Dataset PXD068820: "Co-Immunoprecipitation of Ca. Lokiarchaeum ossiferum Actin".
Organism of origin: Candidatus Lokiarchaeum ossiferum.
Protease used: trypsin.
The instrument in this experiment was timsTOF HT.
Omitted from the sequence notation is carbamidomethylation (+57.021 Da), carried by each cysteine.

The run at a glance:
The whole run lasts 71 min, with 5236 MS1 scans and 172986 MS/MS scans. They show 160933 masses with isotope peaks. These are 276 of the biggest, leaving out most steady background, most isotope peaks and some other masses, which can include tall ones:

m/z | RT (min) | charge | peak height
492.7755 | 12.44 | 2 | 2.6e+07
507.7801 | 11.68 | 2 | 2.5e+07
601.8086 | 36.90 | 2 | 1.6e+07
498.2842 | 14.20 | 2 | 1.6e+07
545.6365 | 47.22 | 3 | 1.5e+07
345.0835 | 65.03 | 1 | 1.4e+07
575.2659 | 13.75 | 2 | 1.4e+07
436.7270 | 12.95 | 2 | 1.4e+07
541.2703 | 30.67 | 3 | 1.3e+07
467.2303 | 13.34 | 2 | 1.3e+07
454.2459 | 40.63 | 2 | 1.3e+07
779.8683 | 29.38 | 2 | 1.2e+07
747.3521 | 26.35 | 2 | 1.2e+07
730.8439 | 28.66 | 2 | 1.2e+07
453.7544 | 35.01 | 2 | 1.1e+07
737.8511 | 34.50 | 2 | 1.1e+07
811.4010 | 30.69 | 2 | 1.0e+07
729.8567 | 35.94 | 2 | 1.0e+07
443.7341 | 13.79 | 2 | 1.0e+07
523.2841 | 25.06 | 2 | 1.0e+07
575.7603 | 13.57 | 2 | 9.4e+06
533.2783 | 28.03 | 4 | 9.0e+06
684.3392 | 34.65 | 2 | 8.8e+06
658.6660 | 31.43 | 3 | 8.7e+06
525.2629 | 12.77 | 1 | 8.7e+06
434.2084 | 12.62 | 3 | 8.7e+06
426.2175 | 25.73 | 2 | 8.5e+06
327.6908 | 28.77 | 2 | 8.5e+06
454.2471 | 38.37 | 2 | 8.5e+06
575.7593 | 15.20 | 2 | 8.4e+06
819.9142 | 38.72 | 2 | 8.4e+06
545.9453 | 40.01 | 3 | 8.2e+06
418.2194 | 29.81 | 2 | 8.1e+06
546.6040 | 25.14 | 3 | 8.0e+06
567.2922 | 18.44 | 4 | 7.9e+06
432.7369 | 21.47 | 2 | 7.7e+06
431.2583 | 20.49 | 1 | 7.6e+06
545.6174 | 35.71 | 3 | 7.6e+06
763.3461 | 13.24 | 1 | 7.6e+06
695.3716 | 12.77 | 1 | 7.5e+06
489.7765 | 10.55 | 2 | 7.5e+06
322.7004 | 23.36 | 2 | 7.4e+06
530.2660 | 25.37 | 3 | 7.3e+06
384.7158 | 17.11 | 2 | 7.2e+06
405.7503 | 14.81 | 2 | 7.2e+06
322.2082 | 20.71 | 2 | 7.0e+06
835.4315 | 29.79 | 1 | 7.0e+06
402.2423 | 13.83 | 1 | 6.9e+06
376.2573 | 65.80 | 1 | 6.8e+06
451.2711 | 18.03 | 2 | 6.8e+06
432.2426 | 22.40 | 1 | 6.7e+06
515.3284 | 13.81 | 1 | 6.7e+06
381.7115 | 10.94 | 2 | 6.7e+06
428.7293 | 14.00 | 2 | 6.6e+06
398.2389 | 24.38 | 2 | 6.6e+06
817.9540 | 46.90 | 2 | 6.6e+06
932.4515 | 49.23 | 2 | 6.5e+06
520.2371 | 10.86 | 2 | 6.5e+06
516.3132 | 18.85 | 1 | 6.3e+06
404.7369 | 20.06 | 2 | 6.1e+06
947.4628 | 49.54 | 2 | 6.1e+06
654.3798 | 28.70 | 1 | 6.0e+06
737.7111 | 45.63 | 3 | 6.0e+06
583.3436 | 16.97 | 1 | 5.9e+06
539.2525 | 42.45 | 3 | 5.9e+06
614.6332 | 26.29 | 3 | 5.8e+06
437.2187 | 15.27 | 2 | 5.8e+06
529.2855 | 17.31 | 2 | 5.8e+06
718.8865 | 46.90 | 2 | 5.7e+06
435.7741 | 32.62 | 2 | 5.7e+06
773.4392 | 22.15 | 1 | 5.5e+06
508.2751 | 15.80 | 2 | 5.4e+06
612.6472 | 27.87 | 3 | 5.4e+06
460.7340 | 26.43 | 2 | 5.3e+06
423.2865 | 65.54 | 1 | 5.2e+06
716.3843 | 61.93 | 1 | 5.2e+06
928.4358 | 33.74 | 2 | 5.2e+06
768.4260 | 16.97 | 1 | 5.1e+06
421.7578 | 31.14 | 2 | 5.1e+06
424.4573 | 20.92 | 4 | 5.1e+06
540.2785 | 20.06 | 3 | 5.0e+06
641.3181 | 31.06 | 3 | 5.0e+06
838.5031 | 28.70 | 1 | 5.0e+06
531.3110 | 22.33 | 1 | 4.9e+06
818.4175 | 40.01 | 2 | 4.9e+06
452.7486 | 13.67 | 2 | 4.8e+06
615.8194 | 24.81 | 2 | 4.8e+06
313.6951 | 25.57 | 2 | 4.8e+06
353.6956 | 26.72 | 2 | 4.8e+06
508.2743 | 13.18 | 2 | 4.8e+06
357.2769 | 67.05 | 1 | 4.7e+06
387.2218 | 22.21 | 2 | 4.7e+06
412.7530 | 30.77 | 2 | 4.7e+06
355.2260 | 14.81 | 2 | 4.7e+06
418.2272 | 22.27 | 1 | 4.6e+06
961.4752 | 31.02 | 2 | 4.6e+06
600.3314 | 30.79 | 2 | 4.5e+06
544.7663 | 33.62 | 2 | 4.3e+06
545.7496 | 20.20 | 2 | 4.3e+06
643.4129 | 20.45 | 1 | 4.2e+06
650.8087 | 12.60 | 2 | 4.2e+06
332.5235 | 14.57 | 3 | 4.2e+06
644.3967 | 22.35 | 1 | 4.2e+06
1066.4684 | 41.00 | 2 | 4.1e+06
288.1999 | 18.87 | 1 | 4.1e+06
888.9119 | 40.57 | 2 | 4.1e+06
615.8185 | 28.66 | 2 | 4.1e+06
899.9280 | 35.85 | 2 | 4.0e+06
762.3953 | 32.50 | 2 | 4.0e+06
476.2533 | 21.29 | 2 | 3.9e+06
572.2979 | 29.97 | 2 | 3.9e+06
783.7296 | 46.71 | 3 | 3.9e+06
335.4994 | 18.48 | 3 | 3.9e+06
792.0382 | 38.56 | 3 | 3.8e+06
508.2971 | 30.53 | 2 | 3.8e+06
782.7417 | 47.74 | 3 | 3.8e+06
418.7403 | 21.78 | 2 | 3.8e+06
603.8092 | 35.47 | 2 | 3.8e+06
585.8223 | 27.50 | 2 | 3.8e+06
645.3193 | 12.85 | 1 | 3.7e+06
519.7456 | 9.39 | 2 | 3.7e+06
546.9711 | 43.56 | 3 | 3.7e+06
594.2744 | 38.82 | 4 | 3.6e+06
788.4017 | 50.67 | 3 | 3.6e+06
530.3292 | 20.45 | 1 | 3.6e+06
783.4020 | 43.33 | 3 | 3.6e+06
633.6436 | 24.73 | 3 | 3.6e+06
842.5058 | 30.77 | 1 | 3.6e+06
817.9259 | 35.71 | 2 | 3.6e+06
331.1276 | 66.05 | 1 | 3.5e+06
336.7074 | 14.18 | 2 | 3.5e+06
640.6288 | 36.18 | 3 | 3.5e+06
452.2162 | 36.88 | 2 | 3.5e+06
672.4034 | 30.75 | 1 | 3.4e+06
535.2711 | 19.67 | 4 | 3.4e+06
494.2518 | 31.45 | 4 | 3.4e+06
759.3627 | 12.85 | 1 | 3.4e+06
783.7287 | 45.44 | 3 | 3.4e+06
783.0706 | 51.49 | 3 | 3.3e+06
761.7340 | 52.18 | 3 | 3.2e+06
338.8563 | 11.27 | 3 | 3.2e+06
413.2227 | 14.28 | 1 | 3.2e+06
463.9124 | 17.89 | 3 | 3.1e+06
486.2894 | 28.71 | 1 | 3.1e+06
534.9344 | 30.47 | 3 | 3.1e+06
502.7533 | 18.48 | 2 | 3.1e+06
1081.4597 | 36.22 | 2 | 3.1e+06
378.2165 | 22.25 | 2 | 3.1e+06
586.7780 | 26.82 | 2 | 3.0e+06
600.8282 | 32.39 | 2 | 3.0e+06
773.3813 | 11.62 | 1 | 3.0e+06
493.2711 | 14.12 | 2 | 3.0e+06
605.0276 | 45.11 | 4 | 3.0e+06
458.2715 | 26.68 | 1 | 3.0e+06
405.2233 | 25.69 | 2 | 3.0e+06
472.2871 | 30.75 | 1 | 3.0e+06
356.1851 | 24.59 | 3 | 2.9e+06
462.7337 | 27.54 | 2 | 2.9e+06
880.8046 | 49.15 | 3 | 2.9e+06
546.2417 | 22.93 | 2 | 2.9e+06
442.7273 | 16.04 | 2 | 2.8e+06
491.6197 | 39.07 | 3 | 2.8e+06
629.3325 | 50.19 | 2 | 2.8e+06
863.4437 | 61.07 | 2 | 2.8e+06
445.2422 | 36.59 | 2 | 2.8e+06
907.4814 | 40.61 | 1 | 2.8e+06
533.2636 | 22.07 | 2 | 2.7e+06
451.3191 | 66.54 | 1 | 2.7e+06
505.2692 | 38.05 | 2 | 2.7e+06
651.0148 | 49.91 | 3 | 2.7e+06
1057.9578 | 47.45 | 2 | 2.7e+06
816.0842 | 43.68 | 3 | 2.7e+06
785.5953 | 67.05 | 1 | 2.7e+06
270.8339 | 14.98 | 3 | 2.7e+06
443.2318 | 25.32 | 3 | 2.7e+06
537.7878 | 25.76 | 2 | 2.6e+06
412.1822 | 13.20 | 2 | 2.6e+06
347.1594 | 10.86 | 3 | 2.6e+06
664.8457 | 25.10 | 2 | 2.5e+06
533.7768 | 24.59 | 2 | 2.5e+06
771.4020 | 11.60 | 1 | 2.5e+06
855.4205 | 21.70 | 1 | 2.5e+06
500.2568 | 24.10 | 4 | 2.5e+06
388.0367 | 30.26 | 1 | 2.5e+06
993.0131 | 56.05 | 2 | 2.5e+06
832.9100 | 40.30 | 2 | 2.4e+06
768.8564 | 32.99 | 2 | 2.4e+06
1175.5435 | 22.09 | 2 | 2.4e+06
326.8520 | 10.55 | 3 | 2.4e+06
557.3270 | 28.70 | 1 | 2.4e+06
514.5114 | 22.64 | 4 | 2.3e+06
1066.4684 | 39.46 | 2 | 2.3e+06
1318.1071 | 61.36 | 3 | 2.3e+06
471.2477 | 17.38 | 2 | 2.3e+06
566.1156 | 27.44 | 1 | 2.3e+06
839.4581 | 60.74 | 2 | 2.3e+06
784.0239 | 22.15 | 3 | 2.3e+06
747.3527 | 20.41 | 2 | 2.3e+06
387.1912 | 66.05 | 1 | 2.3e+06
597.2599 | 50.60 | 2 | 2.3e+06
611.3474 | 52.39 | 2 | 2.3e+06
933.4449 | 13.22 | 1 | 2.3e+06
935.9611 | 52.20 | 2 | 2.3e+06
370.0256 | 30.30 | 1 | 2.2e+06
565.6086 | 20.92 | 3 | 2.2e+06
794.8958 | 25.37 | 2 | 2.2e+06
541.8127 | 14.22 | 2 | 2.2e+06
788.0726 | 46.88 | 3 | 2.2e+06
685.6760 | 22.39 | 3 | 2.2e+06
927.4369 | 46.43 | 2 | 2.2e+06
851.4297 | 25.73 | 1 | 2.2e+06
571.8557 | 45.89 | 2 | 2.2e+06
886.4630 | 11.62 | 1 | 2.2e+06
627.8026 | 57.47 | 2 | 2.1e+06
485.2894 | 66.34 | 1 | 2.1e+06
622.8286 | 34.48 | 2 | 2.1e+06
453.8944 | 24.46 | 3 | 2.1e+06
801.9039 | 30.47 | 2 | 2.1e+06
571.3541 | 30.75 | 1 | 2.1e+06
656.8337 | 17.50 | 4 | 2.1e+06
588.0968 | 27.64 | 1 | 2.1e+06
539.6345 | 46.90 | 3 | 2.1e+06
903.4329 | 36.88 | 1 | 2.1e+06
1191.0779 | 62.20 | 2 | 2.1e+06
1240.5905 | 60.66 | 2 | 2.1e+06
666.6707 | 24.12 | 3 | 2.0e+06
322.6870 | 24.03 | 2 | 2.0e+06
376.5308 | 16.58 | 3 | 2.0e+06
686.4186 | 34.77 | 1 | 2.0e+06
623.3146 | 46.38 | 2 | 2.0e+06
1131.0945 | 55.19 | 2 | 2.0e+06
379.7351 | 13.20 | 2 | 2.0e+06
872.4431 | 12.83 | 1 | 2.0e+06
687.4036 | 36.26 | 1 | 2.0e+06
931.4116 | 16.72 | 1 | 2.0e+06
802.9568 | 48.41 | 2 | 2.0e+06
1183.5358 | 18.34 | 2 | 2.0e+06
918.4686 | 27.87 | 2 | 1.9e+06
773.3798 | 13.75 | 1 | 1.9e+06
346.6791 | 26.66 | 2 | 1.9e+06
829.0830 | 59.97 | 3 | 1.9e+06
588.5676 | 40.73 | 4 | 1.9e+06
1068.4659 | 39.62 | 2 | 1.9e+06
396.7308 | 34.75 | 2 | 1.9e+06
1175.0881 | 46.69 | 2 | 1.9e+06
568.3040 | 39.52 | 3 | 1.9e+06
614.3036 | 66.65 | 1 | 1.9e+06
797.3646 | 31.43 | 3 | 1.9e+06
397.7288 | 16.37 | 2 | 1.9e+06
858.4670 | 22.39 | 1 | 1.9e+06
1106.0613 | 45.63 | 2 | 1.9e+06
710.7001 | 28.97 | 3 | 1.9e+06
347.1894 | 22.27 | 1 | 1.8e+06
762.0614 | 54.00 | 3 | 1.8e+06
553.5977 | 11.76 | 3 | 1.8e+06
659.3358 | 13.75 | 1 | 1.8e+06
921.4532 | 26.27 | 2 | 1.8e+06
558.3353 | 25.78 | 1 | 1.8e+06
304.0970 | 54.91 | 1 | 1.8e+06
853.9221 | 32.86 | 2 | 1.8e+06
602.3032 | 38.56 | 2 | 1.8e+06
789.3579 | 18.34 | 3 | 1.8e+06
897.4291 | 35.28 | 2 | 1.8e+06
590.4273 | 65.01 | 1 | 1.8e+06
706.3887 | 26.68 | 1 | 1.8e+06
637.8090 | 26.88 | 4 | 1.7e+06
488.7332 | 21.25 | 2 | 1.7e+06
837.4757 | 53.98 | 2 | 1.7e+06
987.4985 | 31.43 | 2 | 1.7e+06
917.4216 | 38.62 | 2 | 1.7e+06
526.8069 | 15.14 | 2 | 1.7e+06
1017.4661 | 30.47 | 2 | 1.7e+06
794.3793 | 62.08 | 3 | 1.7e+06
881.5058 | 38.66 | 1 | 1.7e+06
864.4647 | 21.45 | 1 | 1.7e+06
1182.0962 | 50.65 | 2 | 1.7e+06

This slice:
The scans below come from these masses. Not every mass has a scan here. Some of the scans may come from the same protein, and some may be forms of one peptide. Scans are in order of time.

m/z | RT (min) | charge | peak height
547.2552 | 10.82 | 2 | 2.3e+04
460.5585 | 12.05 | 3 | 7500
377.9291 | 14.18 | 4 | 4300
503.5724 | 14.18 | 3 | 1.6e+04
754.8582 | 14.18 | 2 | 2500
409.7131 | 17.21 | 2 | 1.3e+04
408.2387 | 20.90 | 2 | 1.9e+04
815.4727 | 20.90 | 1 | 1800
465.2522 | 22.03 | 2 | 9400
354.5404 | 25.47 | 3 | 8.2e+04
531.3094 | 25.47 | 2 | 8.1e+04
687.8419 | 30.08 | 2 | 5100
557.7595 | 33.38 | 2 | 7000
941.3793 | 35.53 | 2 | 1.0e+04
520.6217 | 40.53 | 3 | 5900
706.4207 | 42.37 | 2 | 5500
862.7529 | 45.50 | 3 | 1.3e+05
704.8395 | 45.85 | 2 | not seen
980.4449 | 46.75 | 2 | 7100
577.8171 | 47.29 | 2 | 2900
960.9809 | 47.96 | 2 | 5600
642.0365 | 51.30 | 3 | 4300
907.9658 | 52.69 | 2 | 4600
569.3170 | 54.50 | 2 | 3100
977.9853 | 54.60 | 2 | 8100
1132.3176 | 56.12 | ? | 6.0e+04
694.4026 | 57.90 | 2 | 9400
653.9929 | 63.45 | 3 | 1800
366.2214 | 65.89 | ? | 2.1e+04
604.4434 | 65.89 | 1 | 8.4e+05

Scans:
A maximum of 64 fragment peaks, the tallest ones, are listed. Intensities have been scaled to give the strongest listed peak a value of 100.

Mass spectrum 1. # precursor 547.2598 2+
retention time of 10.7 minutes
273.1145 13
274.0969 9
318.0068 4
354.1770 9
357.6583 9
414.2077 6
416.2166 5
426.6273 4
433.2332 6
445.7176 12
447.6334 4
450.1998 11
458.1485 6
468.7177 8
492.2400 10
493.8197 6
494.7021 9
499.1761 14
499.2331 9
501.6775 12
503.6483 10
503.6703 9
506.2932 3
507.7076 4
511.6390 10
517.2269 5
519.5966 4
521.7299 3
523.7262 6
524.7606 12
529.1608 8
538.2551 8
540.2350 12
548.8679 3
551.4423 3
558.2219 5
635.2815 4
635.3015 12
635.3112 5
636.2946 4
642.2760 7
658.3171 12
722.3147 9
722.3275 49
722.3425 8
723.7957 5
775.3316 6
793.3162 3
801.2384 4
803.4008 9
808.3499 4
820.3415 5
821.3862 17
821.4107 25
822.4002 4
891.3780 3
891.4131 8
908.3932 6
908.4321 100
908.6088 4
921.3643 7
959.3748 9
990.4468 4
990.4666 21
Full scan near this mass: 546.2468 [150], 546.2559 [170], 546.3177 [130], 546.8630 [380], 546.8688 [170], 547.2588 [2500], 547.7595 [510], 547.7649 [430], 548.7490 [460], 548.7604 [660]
Peptide: NASVSSDQTGK, very strong
From: Uncharacterized protein (NEF87_000605, A0ABY6HLE5)
Peaks accounted for:
  908.4321 y9
  722.3275 y7
  821.4107 y8
  273.1145 b3
  445.7176 y9-H2O^2
  635.3015 y6
  354.1770 b4-H2O
  803.4008 y8-H2O
  538.2551 parent-H2O^2
  891.4131 y9-NH3
  433.2332 y4
  416.2166 y4-NH3

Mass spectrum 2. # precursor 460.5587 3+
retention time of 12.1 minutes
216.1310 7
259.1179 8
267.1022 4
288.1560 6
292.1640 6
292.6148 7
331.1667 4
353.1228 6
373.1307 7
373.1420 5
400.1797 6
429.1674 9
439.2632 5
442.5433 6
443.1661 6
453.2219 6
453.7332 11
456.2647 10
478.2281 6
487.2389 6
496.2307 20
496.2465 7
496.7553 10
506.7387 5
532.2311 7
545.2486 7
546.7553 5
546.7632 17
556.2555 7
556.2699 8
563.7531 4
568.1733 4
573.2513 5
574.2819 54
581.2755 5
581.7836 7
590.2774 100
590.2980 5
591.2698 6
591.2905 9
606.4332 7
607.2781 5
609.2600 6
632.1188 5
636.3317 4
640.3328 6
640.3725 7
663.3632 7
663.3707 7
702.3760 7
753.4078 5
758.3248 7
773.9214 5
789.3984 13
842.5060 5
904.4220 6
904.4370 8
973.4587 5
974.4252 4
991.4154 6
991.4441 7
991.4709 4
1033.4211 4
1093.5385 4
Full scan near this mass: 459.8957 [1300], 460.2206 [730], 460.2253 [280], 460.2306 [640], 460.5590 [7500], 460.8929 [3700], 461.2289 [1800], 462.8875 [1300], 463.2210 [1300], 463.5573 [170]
Peptide: SISTSDSKPENSK, very strong
From: Uncharacterized protein (NEF87_000605, A0ABY6HLE5)
Peaks accounted for:
  590.2774 y11^2
  574.2819 y5
  496.2307 y9^2
  546.7632 y10^2
  789.3984 y7
  904.4370 y8
  556.2699 y5-H2O
  216.1310 y2-H2O
  702.3760 y6
  487.2389 y9-H2O^2
  591.2698 b6
  288.1560 b3
  573.2513 b6-H2O
  581.2755 y11-H2O^2
  973.4587 y9-H2O
  331.1667 y3-NH3
  991.4709 y9

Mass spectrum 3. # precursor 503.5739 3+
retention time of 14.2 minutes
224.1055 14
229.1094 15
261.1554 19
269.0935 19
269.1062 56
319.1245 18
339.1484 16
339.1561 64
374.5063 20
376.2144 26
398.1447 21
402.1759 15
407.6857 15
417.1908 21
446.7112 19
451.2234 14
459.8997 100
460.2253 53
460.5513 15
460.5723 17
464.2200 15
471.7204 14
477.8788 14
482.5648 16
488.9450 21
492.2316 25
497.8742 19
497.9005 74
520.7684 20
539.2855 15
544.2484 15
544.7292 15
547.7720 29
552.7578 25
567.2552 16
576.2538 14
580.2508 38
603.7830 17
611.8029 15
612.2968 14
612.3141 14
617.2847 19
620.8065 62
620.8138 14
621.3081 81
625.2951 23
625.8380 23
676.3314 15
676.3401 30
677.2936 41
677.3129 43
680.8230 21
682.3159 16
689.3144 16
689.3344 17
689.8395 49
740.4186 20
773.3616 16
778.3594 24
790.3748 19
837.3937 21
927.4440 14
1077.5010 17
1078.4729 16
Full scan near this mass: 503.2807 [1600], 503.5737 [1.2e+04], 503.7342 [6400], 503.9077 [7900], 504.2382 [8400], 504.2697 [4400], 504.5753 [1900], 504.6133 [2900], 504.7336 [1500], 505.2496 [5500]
Peptide: MHEALHNHYTQK, very strong
Peaks accounted for:
  621.3081 y10^2+i
  497.9005 parent-NH3^3
  620.8065 y10^2
  269.1062 b2
  676.3401 y5
  547.7720 y9-NH3^2
  376.2144 y3
  417.1908 b7^2
  680.8230 y11-NH3^2
  398.1447 b3
  520.7684 y8^2
  790.3748 y6
  689.3344 y11^2
  773.3616 y6-NH3
  567.2552 b9^2
  611.8029 y10-H2O^2
  402.1759 internal-HYT
  539.2855 y4
  464.2200 y7^2
  612.2968 y10-NH3^2
  927.4440 y7

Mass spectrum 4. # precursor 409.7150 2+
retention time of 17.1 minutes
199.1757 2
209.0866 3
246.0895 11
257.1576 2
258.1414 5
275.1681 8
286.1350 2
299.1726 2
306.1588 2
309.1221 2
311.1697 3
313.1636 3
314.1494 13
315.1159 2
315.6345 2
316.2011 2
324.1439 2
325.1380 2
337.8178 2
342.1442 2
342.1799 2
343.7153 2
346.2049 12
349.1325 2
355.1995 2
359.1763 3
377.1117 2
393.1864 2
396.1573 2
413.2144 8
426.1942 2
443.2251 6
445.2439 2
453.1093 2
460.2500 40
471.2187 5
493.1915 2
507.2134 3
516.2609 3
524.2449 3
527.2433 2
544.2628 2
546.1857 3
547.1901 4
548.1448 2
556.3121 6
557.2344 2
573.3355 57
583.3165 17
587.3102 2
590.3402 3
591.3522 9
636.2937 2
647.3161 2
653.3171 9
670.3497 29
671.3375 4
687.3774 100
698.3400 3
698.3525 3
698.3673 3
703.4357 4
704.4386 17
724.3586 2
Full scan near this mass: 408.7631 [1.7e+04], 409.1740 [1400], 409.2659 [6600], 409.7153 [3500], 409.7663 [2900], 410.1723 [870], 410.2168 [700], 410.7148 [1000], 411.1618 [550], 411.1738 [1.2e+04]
Peptide: MNINAQK, very strong
From: Large ribosomal subunit protein eL19 (rpl19e, A0ABY6HUR9)
Peaks accounted for:
  687.3774 y6
  573.3355 y5
  460.2500 y4
  670.3497 y6-NH3
  346.2049 y3
  246.0895 b2
  275.1681 y2
  413.2144 internal-NINA
  443.2251 y4-NH3
  556.3121 y5-NH3
  258.1414 y2-NH3
  359.1763 b3
  516.2609 a5
  342.1442 b3-NH3
  544.2628 b5
  299.1726 internal-INA

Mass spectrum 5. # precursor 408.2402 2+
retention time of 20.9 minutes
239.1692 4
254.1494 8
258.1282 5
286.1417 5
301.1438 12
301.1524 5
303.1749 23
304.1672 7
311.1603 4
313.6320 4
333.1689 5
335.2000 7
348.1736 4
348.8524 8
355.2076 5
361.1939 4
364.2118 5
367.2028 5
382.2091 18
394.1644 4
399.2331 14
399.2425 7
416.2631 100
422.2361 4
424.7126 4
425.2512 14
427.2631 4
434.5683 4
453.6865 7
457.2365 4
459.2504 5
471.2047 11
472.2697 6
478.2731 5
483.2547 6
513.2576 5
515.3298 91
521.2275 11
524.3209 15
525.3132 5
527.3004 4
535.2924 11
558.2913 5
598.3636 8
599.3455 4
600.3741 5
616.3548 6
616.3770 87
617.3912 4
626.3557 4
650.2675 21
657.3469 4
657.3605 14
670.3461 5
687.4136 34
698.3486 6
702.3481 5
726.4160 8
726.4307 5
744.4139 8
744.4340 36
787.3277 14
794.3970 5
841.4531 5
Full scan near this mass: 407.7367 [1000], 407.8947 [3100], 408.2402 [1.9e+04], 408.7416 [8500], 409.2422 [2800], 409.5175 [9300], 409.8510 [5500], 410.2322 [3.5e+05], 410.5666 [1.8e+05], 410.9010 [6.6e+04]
Peptide: AGATVIGAR, very strong
From: glutamate formimidoyltransferase (NEF87_002879, A0ABY6HVK0)
Peaks accounted for:
  416.2631 y4
  515.3298 y5
  616.3770 y6
  744.4340 y8
  687.4136 y7
  303.1749 y3
  382.2091 b5-H2O
  399.2331 parent-H2O^2
  598.3636 y6-H2O
  726.4307 y8-H2O
  364.2118 y8-NH3^2
  301.1524 b4
  599.3455 y6-NH3

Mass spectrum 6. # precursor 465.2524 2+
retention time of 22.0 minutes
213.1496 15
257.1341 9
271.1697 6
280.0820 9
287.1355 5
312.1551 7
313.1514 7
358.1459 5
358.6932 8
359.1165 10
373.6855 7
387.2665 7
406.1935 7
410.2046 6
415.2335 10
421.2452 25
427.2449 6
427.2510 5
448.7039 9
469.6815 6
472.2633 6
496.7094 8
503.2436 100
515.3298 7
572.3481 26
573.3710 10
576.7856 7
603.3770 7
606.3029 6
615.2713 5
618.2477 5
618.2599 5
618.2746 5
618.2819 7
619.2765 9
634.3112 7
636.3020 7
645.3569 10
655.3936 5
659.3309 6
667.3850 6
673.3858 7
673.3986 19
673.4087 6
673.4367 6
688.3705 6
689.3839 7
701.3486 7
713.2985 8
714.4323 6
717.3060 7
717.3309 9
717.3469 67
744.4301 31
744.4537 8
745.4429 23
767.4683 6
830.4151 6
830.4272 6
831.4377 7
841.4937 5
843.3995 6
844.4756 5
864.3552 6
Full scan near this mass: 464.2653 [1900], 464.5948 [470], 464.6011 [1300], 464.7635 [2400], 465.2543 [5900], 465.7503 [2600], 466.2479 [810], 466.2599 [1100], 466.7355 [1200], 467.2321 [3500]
Peptide: VIVDPSGDK, strong
From: WD40 repeat domain-containing protein (NEF87_000171, A0ABY6HK42)
Peaks accounted for:
  503.2436 y5
  717.3469 y7
  406.1935 y4
  312.1551 internal-VDP
  830.4272 y8
  618.2746 y6
  427.2510 b4

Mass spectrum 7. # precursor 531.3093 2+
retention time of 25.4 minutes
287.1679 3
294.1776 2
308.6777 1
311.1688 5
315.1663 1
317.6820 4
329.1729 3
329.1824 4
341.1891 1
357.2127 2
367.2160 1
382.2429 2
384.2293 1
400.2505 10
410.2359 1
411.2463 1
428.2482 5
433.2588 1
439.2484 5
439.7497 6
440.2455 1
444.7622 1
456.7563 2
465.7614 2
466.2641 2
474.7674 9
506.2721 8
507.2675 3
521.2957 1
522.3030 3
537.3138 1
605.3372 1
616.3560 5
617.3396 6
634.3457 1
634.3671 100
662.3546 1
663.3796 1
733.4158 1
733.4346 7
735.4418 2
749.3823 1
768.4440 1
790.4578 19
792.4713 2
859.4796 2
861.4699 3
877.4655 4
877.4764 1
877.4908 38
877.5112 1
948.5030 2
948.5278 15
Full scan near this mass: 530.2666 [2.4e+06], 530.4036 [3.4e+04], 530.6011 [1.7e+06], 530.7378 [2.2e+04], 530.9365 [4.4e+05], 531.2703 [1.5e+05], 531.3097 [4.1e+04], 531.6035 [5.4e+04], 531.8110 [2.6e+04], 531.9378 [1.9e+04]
Peptide: LASGVPSRFK, very strong
Peaks accounted for:
  634.3671 y5
  877.4908 y8
  790.4578 y7
  948.5278 y9
  474.7674 y9^2
  733.4346 y6
  439.7497 y8^2+i
  617.3396 y5-NH3
  311.1688 b4-H2O
  439.2484 y8^2
  616.3560 y5-H2O
  428.2482 b5
  329.1824 b4
  522.3030 parent-H2O^2
  859.4796 y8-H2O
  294.1776 y2
  466.2641 y9-H2O^2+i
  465.7614 y9-H2O^2
  315.1663 internal-ASGV
  433.2588 y3-NH3
  768.4440 b8
  410.2359 b5-H2O
  537.3138 y4
  308.6777 y5-H2O^2

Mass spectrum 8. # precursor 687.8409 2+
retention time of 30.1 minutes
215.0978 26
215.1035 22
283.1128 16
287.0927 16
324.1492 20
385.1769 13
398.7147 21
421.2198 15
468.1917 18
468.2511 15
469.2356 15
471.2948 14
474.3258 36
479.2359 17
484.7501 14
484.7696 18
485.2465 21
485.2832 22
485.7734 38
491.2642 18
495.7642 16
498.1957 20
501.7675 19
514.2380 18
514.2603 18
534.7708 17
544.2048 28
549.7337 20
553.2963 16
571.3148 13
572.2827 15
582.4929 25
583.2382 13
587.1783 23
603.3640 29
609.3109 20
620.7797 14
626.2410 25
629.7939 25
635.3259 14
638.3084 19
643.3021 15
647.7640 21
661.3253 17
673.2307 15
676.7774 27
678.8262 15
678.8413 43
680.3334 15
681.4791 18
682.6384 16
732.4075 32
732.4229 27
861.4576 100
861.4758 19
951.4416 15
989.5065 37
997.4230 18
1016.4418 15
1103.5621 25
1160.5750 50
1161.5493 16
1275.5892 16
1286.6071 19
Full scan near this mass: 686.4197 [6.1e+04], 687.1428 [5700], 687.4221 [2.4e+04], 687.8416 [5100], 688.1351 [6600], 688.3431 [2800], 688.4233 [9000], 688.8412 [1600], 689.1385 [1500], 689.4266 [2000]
Peptide: VDGNQEEEITLK, very strong
From: beta-galactosidase (NEF87_002912, A0ABY6HW91)
Peaks accounted for:
  861.4576 y7
  1160.5750 y10
  678.8413 parent-H2O^2
  989.5065 y8
  474.3258 y4
  732.4075 y6
  603.3640 y5
  626.2410 b6-NH3
  629.7939 y11-NH3^2
  1103.5621 y9
  215.1035 b2
  638.3084 y11^2
  997.4230 b9-NH3
  1275.5892 y11
  572.2827 y10-NH3^2

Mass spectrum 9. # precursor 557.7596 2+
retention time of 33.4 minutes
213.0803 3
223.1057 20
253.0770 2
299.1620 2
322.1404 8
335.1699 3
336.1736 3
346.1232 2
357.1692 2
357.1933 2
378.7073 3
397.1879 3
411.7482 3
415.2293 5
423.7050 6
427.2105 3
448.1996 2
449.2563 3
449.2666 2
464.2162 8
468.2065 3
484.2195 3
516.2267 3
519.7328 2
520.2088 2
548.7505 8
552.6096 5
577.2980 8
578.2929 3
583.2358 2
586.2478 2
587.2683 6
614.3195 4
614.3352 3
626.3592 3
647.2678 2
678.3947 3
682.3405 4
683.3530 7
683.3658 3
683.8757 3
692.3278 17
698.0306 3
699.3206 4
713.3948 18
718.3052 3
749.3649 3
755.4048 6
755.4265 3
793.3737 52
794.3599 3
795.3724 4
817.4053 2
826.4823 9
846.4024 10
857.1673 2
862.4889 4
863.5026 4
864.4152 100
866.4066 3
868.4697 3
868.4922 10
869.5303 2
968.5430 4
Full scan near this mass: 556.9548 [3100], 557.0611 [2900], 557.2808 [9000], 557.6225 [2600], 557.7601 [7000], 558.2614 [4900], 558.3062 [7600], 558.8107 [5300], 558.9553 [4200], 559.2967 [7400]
Peptide: SYATDIEGMK, very strong
From: Uncharacterized protein (NEF87_000605, A0ABY6HLE5)
Peaks accounted for:
  864.4152 y8
  793.3737 y7
  223.1057 a2
  692.3278 y6
  846.4024 y8-H2O
  577.2980 y5
  464.2162 y4
  322.1404 b3
  548.7505 parent-H2O^2
  423.7050 y8-H2O^2
  397.1879 y7^2
  335.1699 y3
  520.2088 b5-H2O

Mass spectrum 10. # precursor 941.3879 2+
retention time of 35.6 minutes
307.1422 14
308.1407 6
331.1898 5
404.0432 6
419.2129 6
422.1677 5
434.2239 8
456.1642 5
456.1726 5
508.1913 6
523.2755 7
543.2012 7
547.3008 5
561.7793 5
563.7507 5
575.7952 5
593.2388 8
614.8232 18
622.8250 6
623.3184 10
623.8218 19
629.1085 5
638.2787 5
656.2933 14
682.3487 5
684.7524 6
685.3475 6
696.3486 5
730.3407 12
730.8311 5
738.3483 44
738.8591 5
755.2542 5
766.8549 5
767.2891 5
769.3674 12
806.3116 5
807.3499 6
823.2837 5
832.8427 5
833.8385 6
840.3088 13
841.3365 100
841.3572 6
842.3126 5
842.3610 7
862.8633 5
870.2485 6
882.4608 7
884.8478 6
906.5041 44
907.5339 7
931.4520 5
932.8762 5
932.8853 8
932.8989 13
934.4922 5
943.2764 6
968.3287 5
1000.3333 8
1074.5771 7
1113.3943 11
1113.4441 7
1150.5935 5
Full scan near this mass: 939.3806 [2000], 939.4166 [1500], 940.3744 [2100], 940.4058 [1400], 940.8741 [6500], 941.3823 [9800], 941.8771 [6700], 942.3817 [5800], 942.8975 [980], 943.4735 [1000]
Peptide: LSPNEDILCSCGNDCK, very strong
From: WD40 repeat domain-containing protein (NEF87_000171, A0ABY6HK42)
Peaks accounted for:
  841.3365 y14^2
  307.1422 y2
  656.2933 b6
  840.3088 y7
  769.3674 b7
  1113.3943 y9
  1000.3333 y8
  593.2388 y5
  882.4608 b8
  884.8478 y15^2
  823.2837 y7-NH3
  638.2787 b6-H2O
  422.1677 y3
  456.1726 internal-PNED
  932.8762 parent-NH3^2

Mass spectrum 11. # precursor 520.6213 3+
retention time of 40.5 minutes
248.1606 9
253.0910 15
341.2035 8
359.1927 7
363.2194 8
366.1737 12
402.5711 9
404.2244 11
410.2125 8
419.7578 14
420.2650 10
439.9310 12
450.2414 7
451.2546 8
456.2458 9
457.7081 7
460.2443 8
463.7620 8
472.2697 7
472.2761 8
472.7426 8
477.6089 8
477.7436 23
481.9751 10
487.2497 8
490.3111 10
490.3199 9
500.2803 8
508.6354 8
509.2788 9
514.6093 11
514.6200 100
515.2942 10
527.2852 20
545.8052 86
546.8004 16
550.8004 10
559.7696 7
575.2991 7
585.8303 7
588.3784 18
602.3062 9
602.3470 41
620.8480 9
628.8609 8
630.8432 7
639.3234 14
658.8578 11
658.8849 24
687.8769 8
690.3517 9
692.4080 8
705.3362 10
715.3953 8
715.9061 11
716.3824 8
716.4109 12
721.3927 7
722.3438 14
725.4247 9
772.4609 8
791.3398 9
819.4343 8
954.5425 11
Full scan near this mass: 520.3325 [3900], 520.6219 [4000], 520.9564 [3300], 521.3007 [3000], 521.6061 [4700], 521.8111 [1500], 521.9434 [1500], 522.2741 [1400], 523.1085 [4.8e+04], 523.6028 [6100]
Peptide: ENLIHDIHVLQTK, very strong
From: PAC domain-containing protein (NEF87_002557, A0ABY6HTS4)
Peaks accounted for:
  514.6200 parent-H2O^3
  545.8052 y9^2
  602.3470 y10^2
  658.8849 y11^2
  477.7436 b8-H2O^2
  527.2852 b9-H2O^2
  588.3784 y5
  253.0910 internal-HD
  419.7578 y7^2
  722.3438 b6
  716.4109 y12^2+i
  366.1737 internal-IHD
  715.9061 y12^2
  725.4247 y6
  248.1606 y2
  363.2194 y6^2
  477.6089 y12^3
  472.2761 y4-NH3
  359.1927 y3-NH3

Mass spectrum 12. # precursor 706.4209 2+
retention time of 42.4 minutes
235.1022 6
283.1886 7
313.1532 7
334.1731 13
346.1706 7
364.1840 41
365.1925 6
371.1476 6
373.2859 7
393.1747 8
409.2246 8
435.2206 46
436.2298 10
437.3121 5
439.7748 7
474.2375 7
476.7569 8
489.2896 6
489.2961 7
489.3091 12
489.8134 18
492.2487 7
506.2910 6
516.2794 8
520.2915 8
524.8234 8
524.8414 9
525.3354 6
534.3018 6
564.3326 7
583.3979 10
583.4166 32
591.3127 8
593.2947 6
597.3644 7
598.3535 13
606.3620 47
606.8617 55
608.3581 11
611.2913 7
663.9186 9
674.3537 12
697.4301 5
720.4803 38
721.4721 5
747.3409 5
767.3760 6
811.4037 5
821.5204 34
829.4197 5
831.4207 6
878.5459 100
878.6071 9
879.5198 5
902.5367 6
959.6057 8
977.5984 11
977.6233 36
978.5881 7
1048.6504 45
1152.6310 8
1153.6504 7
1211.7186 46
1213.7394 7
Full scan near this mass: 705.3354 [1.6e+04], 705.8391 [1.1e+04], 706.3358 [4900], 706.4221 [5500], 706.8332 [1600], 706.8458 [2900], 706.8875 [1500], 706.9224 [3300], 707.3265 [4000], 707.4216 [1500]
Peptide: SIYAVGTHPLLIK, very strong
From: ribose-phosphate diphosphokinase (NEF87_004244, A0ABY6HZG3)
Peaks accounted for:
  878.5459 y8
  606.8617 y11^2+i
  606.3620 y11^2
  435.2206 b4
  1211.7186 y11
  1048.6504 y10
  364.1840 b3
  720.4803 y6
  977.6233 y9
  821.5204 y7
  583.4166 y5
  334.1731 internal-YAV
  489.3091 y9^2
  674.3537 b7-H2O
  524.8234 y10^2
  959.6057 y9-H2O
  516.2794 b5-H2O
  1152.6310 b11
  520.2915 b10^2
  591.3127 b6
  439.7748 y8^2
  373.2859 y3
  597.3644 y11-H2O^2
  346.1706 b3-H2O
  534.3018 b5
  811.4037 b8-H2O
  829.4197 b8
  437.3121 internal-PLLI

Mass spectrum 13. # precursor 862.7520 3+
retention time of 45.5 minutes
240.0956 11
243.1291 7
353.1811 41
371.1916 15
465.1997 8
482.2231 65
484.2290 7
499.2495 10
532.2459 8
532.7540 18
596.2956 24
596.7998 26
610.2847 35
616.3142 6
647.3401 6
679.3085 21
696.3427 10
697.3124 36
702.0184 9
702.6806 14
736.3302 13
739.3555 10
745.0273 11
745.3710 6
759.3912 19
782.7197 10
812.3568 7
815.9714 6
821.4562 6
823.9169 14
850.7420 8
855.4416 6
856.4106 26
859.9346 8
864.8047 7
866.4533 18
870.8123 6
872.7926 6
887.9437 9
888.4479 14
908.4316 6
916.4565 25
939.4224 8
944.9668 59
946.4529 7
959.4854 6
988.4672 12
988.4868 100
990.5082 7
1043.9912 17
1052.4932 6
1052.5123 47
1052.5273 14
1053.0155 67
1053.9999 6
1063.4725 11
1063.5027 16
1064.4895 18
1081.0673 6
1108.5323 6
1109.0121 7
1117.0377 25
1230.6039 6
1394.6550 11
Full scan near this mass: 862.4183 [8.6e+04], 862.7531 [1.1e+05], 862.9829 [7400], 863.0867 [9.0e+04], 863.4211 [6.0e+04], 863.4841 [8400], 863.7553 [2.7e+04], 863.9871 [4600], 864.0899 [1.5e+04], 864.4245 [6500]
Peptide: not identified

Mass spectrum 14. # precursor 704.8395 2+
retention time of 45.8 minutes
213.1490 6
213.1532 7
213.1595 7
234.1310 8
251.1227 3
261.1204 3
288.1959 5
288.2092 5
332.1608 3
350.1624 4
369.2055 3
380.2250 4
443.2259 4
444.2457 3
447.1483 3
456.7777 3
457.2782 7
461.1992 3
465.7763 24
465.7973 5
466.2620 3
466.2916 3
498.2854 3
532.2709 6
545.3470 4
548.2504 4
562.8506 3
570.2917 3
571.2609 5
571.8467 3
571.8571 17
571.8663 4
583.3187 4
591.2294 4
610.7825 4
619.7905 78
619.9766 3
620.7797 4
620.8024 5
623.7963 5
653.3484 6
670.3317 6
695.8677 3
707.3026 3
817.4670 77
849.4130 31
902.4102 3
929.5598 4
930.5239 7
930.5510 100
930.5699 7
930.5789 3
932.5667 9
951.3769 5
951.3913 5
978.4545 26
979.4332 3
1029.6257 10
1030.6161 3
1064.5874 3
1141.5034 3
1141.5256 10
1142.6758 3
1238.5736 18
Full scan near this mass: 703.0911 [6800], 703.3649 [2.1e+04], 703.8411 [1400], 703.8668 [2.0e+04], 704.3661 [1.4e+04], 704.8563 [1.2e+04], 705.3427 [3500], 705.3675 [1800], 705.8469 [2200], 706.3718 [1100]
Peptide: AVPYESMVEDIR, strong
From: beta-galactosidase (NEF87_002912, A0ABY6HW91)
Peaks accounted for:
  619.7905 y10^2
  849.4130 y7
  978.4545 y8
  1238.5736 y10
  1141.5256 y9
  532.2709 y4
  571.2609 y9^2
  610.7825 y10-H2O^2
  707.3026 internal-PYESMV

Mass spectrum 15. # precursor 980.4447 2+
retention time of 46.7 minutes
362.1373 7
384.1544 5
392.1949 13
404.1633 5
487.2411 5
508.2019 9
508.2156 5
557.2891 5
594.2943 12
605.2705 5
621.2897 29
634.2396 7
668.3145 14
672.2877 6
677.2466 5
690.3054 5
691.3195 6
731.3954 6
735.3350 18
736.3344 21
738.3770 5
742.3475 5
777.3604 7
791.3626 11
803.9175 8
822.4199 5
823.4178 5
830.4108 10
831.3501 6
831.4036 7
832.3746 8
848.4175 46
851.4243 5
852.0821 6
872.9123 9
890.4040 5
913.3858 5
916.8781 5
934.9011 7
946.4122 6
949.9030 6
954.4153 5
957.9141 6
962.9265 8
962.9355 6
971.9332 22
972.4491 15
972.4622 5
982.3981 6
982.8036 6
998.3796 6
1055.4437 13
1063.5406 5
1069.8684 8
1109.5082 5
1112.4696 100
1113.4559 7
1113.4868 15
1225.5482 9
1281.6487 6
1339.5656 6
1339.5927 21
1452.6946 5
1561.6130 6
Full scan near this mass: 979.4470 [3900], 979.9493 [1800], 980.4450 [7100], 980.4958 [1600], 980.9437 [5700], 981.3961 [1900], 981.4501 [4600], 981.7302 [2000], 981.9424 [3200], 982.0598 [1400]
Peptide: DTYQLNIGGNTDFENMK, strong
From: Myo-inositol-1-phosphate synthase GAPDH-like domain-containing protein (NEF87_002820, A0ABY6HSZ8)
Peaks accounted for:
  1112.4696 y10
  848.4175 b7
  621.2897 b5
  971.9332 parent-NH3^2
  1339.5927 y12
  735.3350 b6
  668.3145 y5
  392.1949 y3
  1055.4437 y9
  830.4108 b7-H2O
  508.2019 b4
  1225.5482 y11
  362.1373 b3-H2O
  831.4036 b7-NH3
  1452.6946 y13

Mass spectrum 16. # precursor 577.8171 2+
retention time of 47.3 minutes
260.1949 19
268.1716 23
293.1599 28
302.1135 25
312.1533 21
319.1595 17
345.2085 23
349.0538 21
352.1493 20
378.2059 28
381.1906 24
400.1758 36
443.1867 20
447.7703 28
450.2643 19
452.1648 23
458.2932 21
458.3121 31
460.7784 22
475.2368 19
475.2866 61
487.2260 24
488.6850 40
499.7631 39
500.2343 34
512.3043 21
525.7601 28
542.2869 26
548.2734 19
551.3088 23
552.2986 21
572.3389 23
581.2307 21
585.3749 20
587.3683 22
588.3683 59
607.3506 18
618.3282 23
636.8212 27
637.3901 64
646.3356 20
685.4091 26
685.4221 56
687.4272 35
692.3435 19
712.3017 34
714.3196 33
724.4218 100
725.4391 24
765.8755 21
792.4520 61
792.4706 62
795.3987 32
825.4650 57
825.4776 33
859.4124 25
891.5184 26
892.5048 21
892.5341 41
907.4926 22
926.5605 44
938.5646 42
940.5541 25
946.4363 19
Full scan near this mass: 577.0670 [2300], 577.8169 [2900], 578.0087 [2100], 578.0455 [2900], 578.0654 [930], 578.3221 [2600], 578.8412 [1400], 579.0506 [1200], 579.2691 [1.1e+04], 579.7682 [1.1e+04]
Peptide: ESLTSYLTIK, strong
From: Flavin reductase like domain-containing protein (NEF87_004227, A0ABY6HWP9)
Peaks accounted for:
  724.4218 y6
  637.3901 y5
  938.5646 y8
  500.2343 b5-H2O
  825.4776 y7
  460.7784 y8-H2O^2
  312.1533 b3-H2O
  260.1949 y2

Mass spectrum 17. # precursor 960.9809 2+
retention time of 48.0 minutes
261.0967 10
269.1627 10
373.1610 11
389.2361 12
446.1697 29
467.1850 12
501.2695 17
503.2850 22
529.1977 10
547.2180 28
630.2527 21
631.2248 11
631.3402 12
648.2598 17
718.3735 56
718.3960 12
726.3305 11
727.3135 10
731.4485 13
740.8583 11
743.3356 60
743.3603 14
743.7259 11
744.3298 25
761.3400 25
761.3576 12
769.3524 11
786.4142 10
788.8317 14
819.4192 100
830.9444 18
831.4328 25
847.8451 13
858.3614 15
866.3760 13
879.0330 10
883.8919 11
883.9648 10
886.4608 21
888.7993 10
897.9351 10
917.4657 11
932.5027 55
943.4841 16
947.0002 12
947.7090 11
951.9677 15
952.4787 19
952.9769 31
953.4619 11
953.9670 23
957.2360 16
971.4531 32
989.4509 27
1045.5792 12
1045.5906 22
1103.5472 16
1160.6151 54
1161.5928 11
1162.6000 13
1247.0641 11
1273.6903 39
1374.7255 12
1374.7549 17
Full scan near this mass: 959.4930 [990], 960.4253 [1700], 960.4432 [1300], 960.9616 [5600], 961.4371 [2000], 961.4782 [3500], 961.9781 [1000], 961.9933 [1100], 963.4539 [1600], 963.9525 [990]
Peptide: MEANTTIDILTSQNIEK, very strong
From: Uncharacterized protein (NEF87_000605, A0ABY6HLE5)
Peaks accounted for:
  819.4192 y7
  743.3356 b7-H2O
  718.3735 y6
  932.5027 y8
  1160.6151 y10
  1273.6903 y11
  971.4531 b9-H2O
  952.9769 parent-NH3^2+i
  446.1697 b4
  547.2180 b5
  989.4509 b9
  744.3298 b7-NH3
  503.2850 y4
  1045.5906 y9
  886.4608 y16-H2O^2
  630.2527 b6-H2O
  952.4787 parent-NH3^2
  830.9444 y15^2
  648.2598 b6
  1374.7549 y12
  858.3614 b8-H2O
  951.9677 parent-H2O^2
  631.3402 y5
  761.3576 b7
  389.2361 y3
  786.4142 y14-H2O^2
  529.1977 b5-H2O

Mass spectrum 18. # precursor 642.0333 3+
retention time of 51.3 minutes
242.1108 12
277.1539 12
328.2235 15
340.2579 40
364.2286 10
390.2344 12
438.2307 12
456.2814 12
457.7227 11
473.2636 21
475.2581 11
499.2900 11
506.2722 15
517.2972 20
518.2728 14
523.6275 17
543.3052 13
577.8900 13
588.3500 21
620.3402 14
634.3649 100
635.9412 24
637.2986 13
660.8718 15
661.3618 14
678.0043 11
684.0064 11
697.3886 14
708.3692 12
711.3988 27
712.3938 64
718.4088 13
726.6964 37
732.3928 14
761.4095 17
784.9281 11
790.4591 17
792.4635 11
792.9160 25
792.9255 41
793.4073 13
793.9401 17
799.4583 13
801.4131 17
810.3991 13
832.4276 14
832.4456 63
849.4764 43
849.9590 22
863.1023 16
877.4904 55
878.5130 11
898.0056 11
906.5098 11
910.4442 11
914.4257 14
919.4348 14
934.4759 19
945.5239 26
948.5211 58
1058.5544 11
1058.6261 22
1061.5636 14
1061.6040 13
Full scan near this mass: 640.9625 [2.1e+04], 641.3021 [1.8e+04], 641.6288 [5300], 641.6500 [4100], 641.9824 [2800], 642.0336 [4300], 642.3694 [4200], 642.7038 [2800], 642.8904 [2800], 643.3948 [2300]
Compared with scan 7, this peptide measures about 862.47 Da heavier. The peaks in common include scan 7's y5, y7, y8 and y9.
Peptide: LLIYTASTLASGVPSRFK, moderate
Peaks accounted for:
  634.3649 y5
  948.5211 y9
  877.4904 y8
  849.4764 y16^2
  792.9255 y15^2
  340.2579 b3
  711.3988 y14^2
  790.4591 y7
  660.8718 y13^2
  1061.6040 y10
  277.1539 y2-NH3

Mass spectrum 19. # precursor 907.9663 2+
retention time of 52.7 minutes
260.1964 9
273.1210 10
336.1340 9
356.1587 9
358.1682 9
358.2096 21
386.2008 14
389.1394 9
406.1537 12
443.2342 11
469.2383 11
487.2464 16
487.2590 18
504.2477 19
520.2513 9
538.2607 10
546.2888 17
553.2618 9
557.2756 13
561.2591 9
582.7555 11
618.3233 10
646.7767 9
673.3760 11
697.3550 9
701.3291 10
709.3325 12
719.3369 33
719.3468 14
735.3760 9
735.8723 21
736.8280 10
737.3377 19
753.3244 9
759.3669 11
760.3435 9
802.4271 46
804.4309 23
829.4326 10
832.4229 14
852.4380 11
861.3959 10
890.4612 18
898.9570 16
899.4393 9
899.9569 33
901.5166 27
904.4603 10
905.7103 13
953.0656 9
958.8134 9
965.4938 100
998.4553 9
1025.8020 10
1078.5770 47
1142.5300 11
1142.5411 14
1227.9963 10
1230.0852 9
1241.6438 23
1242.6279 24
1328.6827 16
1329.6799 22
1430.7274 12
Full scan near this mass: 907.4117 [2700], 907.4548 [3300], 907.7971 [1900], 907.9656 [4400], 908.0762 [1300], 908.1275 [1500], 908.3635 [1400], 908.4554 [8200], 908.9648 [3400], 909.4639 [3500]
Peptide: SAGGLTSYIYEGNELIK, very strong
From: beta-galactosidase (NEF87_002912, A0ABY6HW91)
Peaks accounted for:
  965.4938 y8
  1078.5770 y9
  802.4271 y7
  719.3369 b8-H2O
  1241.6438 y10
  1329.6799 y11+i
  358.2096 a5
  737.3377 b8
  898.9570 parent-H2O^2
  487.2464 b6
  1328.6827 y11
  832.4229 b9-H2O
  1142.5411 b11
  386.2008 b5
  469.2383 b6-H2O
  673.3760 y6
  273.1210 b4
  260.1964 y2
  899.4393 parent-NH3^2

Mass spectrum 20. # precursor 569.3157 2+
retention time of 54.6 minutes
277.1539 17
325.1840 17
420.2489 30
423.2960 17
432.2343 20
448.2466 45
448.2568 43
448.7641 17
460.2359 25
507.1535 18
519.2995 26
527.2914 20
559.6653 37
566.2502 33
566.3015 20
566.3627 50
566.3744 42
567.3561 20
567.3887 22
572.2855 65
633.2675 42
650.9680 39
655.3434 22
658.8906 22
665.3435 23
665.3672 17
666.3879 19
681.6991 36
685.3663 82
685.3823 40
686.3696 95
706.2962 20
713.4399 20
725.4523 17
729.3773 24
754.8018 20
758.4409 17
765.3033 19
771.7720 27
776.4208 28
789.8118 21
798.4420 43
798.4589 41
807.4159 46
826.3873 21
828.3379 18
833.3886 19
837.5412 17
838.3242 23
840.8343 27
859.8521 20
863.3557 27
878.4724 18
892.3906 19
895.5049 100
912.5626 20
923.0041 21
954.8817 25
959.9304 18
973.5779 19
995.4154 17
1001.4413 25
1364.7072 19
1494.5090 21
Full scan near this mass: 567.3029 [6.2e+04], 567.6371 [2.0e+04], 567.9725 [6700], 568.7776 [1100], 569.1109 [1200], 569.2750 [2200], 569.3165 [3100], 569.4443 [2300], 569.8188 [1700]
Peptide: ELPLIYSFR, very strong
From: beta-galactosidase (NEF87_002912, A0ABY6HW91)
Peaks accounted for:
  895.5049 y7
  685.3663 y5
  572.2855 y4
  566.3627 b5
  798.4420 b7-H2O
  448.2568 y7^2
  798.4589 y6
  878.4724 y7-NH3

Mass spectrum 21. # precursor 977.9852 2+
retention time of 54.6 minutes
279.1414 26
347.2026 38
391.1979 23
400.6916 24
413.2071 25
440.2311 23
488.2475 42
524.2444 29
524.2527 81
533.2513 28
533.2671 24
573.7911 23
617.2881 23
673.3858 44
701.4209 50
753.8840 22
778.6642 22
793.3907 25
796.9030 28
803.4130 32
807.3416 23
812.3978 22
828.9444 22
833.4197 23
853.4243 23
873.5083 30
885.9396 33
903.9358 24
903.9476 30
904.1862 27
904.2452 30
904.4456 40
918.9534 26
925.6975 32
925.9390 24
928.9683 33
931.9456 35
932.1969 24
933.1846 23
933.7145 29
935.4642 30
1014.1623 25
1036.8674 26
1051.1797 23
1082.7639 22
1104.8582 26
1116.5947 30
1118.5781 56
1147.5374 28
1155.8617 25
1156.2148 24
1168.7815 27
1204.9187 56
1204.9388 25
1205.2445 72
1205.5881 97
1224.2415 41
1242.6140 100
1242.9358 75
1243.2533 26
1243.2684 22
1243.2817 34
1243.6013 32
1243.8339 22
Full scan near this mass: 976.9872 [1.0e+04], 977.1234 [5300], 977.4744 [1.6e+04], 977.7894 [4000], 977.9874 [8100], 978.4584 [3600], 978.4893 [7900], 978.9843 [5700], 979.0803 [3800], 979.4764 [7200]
Peptide: SVFDENFQDATLQLTAR, strong
From: beta-galactosidase (NEF87_002912, A0ABY6HW91)
Peaks accounted for:
  701.4209 y6
  347.2026 y3
  873.5083 y8
  1116.5947 y10
  925.9390 y16-NH3^2
  753.8840 y13^2

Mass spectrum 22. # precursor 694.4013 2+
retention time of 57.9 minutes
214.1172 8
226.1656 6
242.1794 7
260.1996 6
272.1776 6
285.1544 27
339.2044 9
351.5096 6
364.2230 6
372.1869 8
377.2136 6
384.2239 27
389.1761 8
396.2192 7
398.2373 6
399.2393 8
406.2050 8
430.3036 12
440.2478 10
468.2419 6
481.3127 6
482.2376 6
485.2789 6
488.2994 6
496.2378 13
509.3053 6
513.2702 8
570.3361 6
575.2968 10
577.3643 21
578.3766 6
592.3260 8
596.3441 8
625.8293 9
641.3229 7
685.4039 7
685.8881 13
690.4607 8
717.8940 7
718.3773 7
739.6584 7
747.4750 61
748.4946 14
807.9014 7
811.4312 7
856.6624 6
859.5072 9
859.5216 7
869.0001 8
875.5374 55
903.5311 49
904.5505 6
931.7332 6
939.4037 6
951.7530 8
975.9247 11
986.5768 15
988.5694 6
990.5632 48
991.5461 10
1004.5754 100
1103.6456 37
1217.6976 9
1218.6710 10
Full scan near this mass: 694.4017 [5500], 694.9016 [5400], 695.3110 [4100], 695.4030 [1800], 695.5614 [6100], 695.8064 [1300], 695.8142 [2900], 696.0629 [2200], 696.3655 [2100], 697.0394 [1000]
Peptide: GNILSPANILFTK, strong
From: WD40 repeat domain-containing protein (NEF87_000171, A0ABY6HK42)
Peaks accounted for:
  903.5311 y8
  990.5632 y9
  1103.6456 y10
  285.1544 b3
  685.8881 parent-NH3^2
  685.4039 parent-H2O^2
  468.2419 b5-NH3
  485.2789 b5
  377.2136 y3-H2O
  398.2373 b4
  509.3053 internal-PANIL

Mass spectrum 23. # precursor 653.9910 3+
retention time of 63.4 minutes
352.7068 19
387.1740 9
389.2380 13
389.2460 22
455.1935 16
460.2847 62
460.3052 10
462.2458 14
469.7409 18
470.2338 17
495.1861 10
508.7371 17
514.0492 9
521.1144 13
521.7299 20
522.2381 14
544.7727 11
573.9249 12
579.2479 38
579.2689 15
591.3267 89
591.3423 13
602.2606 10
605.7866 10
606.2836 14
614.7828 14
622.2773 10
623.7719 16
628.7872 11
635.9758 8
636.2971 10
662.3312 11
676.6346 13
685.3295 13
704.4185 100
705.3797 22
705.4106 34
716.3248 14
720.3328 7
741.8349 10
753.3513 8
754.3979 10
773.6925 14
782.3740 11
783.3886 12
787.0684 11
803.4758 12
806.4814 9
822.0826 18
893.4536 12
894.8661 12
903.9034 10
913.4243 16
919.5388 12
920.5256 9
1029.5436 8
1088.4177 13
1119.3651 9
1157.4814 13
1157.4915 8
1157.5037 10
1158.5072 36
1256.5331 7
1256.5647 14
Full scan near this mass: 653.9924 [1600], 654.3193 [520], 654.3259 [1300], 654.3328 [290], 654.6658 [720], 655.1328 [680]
Peptide: VYVHPDAMEDVLMAITR, very strong
From: Large ribosomal subunit protein eL19 (rpl19e, A0ABY6HUR9)
Peaks accounted for:
  704.4185 y6
  591.3267 y5
  460.2847 y4
  579.2479 b10^2
  389.2460 y3
  521.7299 b9^2
  352.7068 y6^2
  913.4243 b8
  1256.5647 b11
  685.3295 b12^2
  803.4758 y7
  782.3740 b7
  628.7872 b11^2
  741.8349 b13-H2O^2
  1029.5436 y9-H2O
  1157.4915 b10

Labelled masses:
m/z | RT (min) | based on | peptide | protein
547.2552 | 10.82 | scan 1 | NASVSSDQTGK | Uncharacterized protein (A0ABY6HLE5)
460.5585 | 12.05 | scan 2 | SISTSDSKPENSK | Uncharacterized protein (A0ABY6HLE5)
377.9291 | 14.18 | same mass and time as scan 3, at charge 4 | MHEALHNHYTQK | -
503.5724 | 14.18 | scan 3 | MHEALHNHYTQK | -
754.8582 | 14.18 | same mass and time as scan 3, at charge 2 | MHEALHNHYTQK | -
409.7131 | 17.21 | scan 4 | MNINAQK | rpl19e
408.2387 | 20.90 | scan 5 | AGATVIGAR | glutamate formimidoyltransferase (A0ABY6HVK0)
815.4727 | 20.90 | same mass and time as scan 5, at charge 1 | AGATVIGAR | glutamate formimidoyltransferase (A0ABY6HVK0)
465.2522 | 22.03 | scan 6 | VIVDPSGDK | WD40 repeat domain-containing protein (A0ABY6HK42)
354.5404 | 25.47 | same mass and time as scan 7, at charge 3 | LASGVPSRFK | -
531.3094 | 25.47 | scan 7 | LASGVPSRFK | -
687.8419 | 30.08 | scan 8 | VDGNQEEEITLK | beta-galactosidase (A0ABY6HW91)
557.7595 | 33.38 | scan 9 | SYATDIEGMK | Uncharacterized protein (A0ABY6HLE5)
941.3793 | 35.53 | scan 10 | LSPNEDILCSCGNDCK | WD40 repeat domain-containing protein (A0ABY6HK42)
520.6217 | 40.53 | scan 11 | ENLIHDIHVLQTK | PAC domain-containing protein (A0ABY6HTS4)
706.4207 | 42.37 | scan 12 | SIYAVGTHPLLIK | ribose-phosphate diphosphokinase (A0ABY6HZG3)
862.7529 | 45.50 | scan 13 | no label | -
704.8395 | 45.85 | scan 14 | AVPYESMVEDIR | beta-galactosidase (A0ABY6HW91)
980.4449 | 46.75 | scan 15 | DTYQLNIGGNTDFENMK | Myo-inositol-1-phosphate synthase GAPDH-like domain-containing protein (A0ABY6HSZ8)
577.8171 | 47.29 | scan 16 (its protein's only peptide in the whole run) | ESLTSYLTIK | Flavin reductase like domain-containing protein (A0ABY6HWP9) (rests on one peptide)
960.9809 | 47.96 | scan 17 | MEANTTIDILTSQNIEK | Uncharacterized protein (A0ABY6HLE5)
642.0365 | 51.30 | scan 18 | LLIYTASTLASGVPSRFK (uncertain) | -
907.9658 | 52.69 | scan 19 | SAGGLTSYIYEGNELIK | beta-galactosidase (A0ABY6HW91)
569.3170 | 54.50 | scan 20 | ELPLIYSFR | beta-galactosidase (A0ABY6HW91)
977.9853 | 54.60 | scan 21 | SVFDENFQDATLQLTAR | beta-galactosidase (A0ABY6HW91)
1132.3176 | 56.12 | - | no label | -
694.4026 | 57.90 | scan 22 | GNILSPANILFTK | WD40 repeat domain-containing protein (A0ABY6HK42)
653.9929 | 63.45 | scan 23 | VYVHPDAMEDVLMAITR | rpl19e
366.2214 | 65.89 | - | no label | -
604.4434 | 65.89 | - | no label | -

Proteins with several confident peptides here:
- Scans 1, 2, 9 and 17: 4 peptides of Uncharacterized protein (NEF87_000605, A0ABY6HLE5). These scans cover residues 45-72, 106-115 and 246-258 of its 330 residues.
- Scans 4 and 23: 2 peptides of Large ribosomal subunit protein eL19 (rpl19e, A0ABY6HUR9). These scans cover residues 1-7 and 21-37 of its 149 residues.
- Scans 6, 10 and 22: 3 peptides of WD40 repeat domain-containing protein (NEF87_000171, A0ABY6HK42). These scans cover residues 73-81, 85-97 and 220-235 of its 323 residues.
- Scans 8, 14, 19, 20 and 21: 5 peptides of beta-galactosidase (NEF87_002912, A0ABY6HW91). These scans cover residues 227-243, 281-292, 366-377, 772-788 and 1020-1028 of its 1051 residues.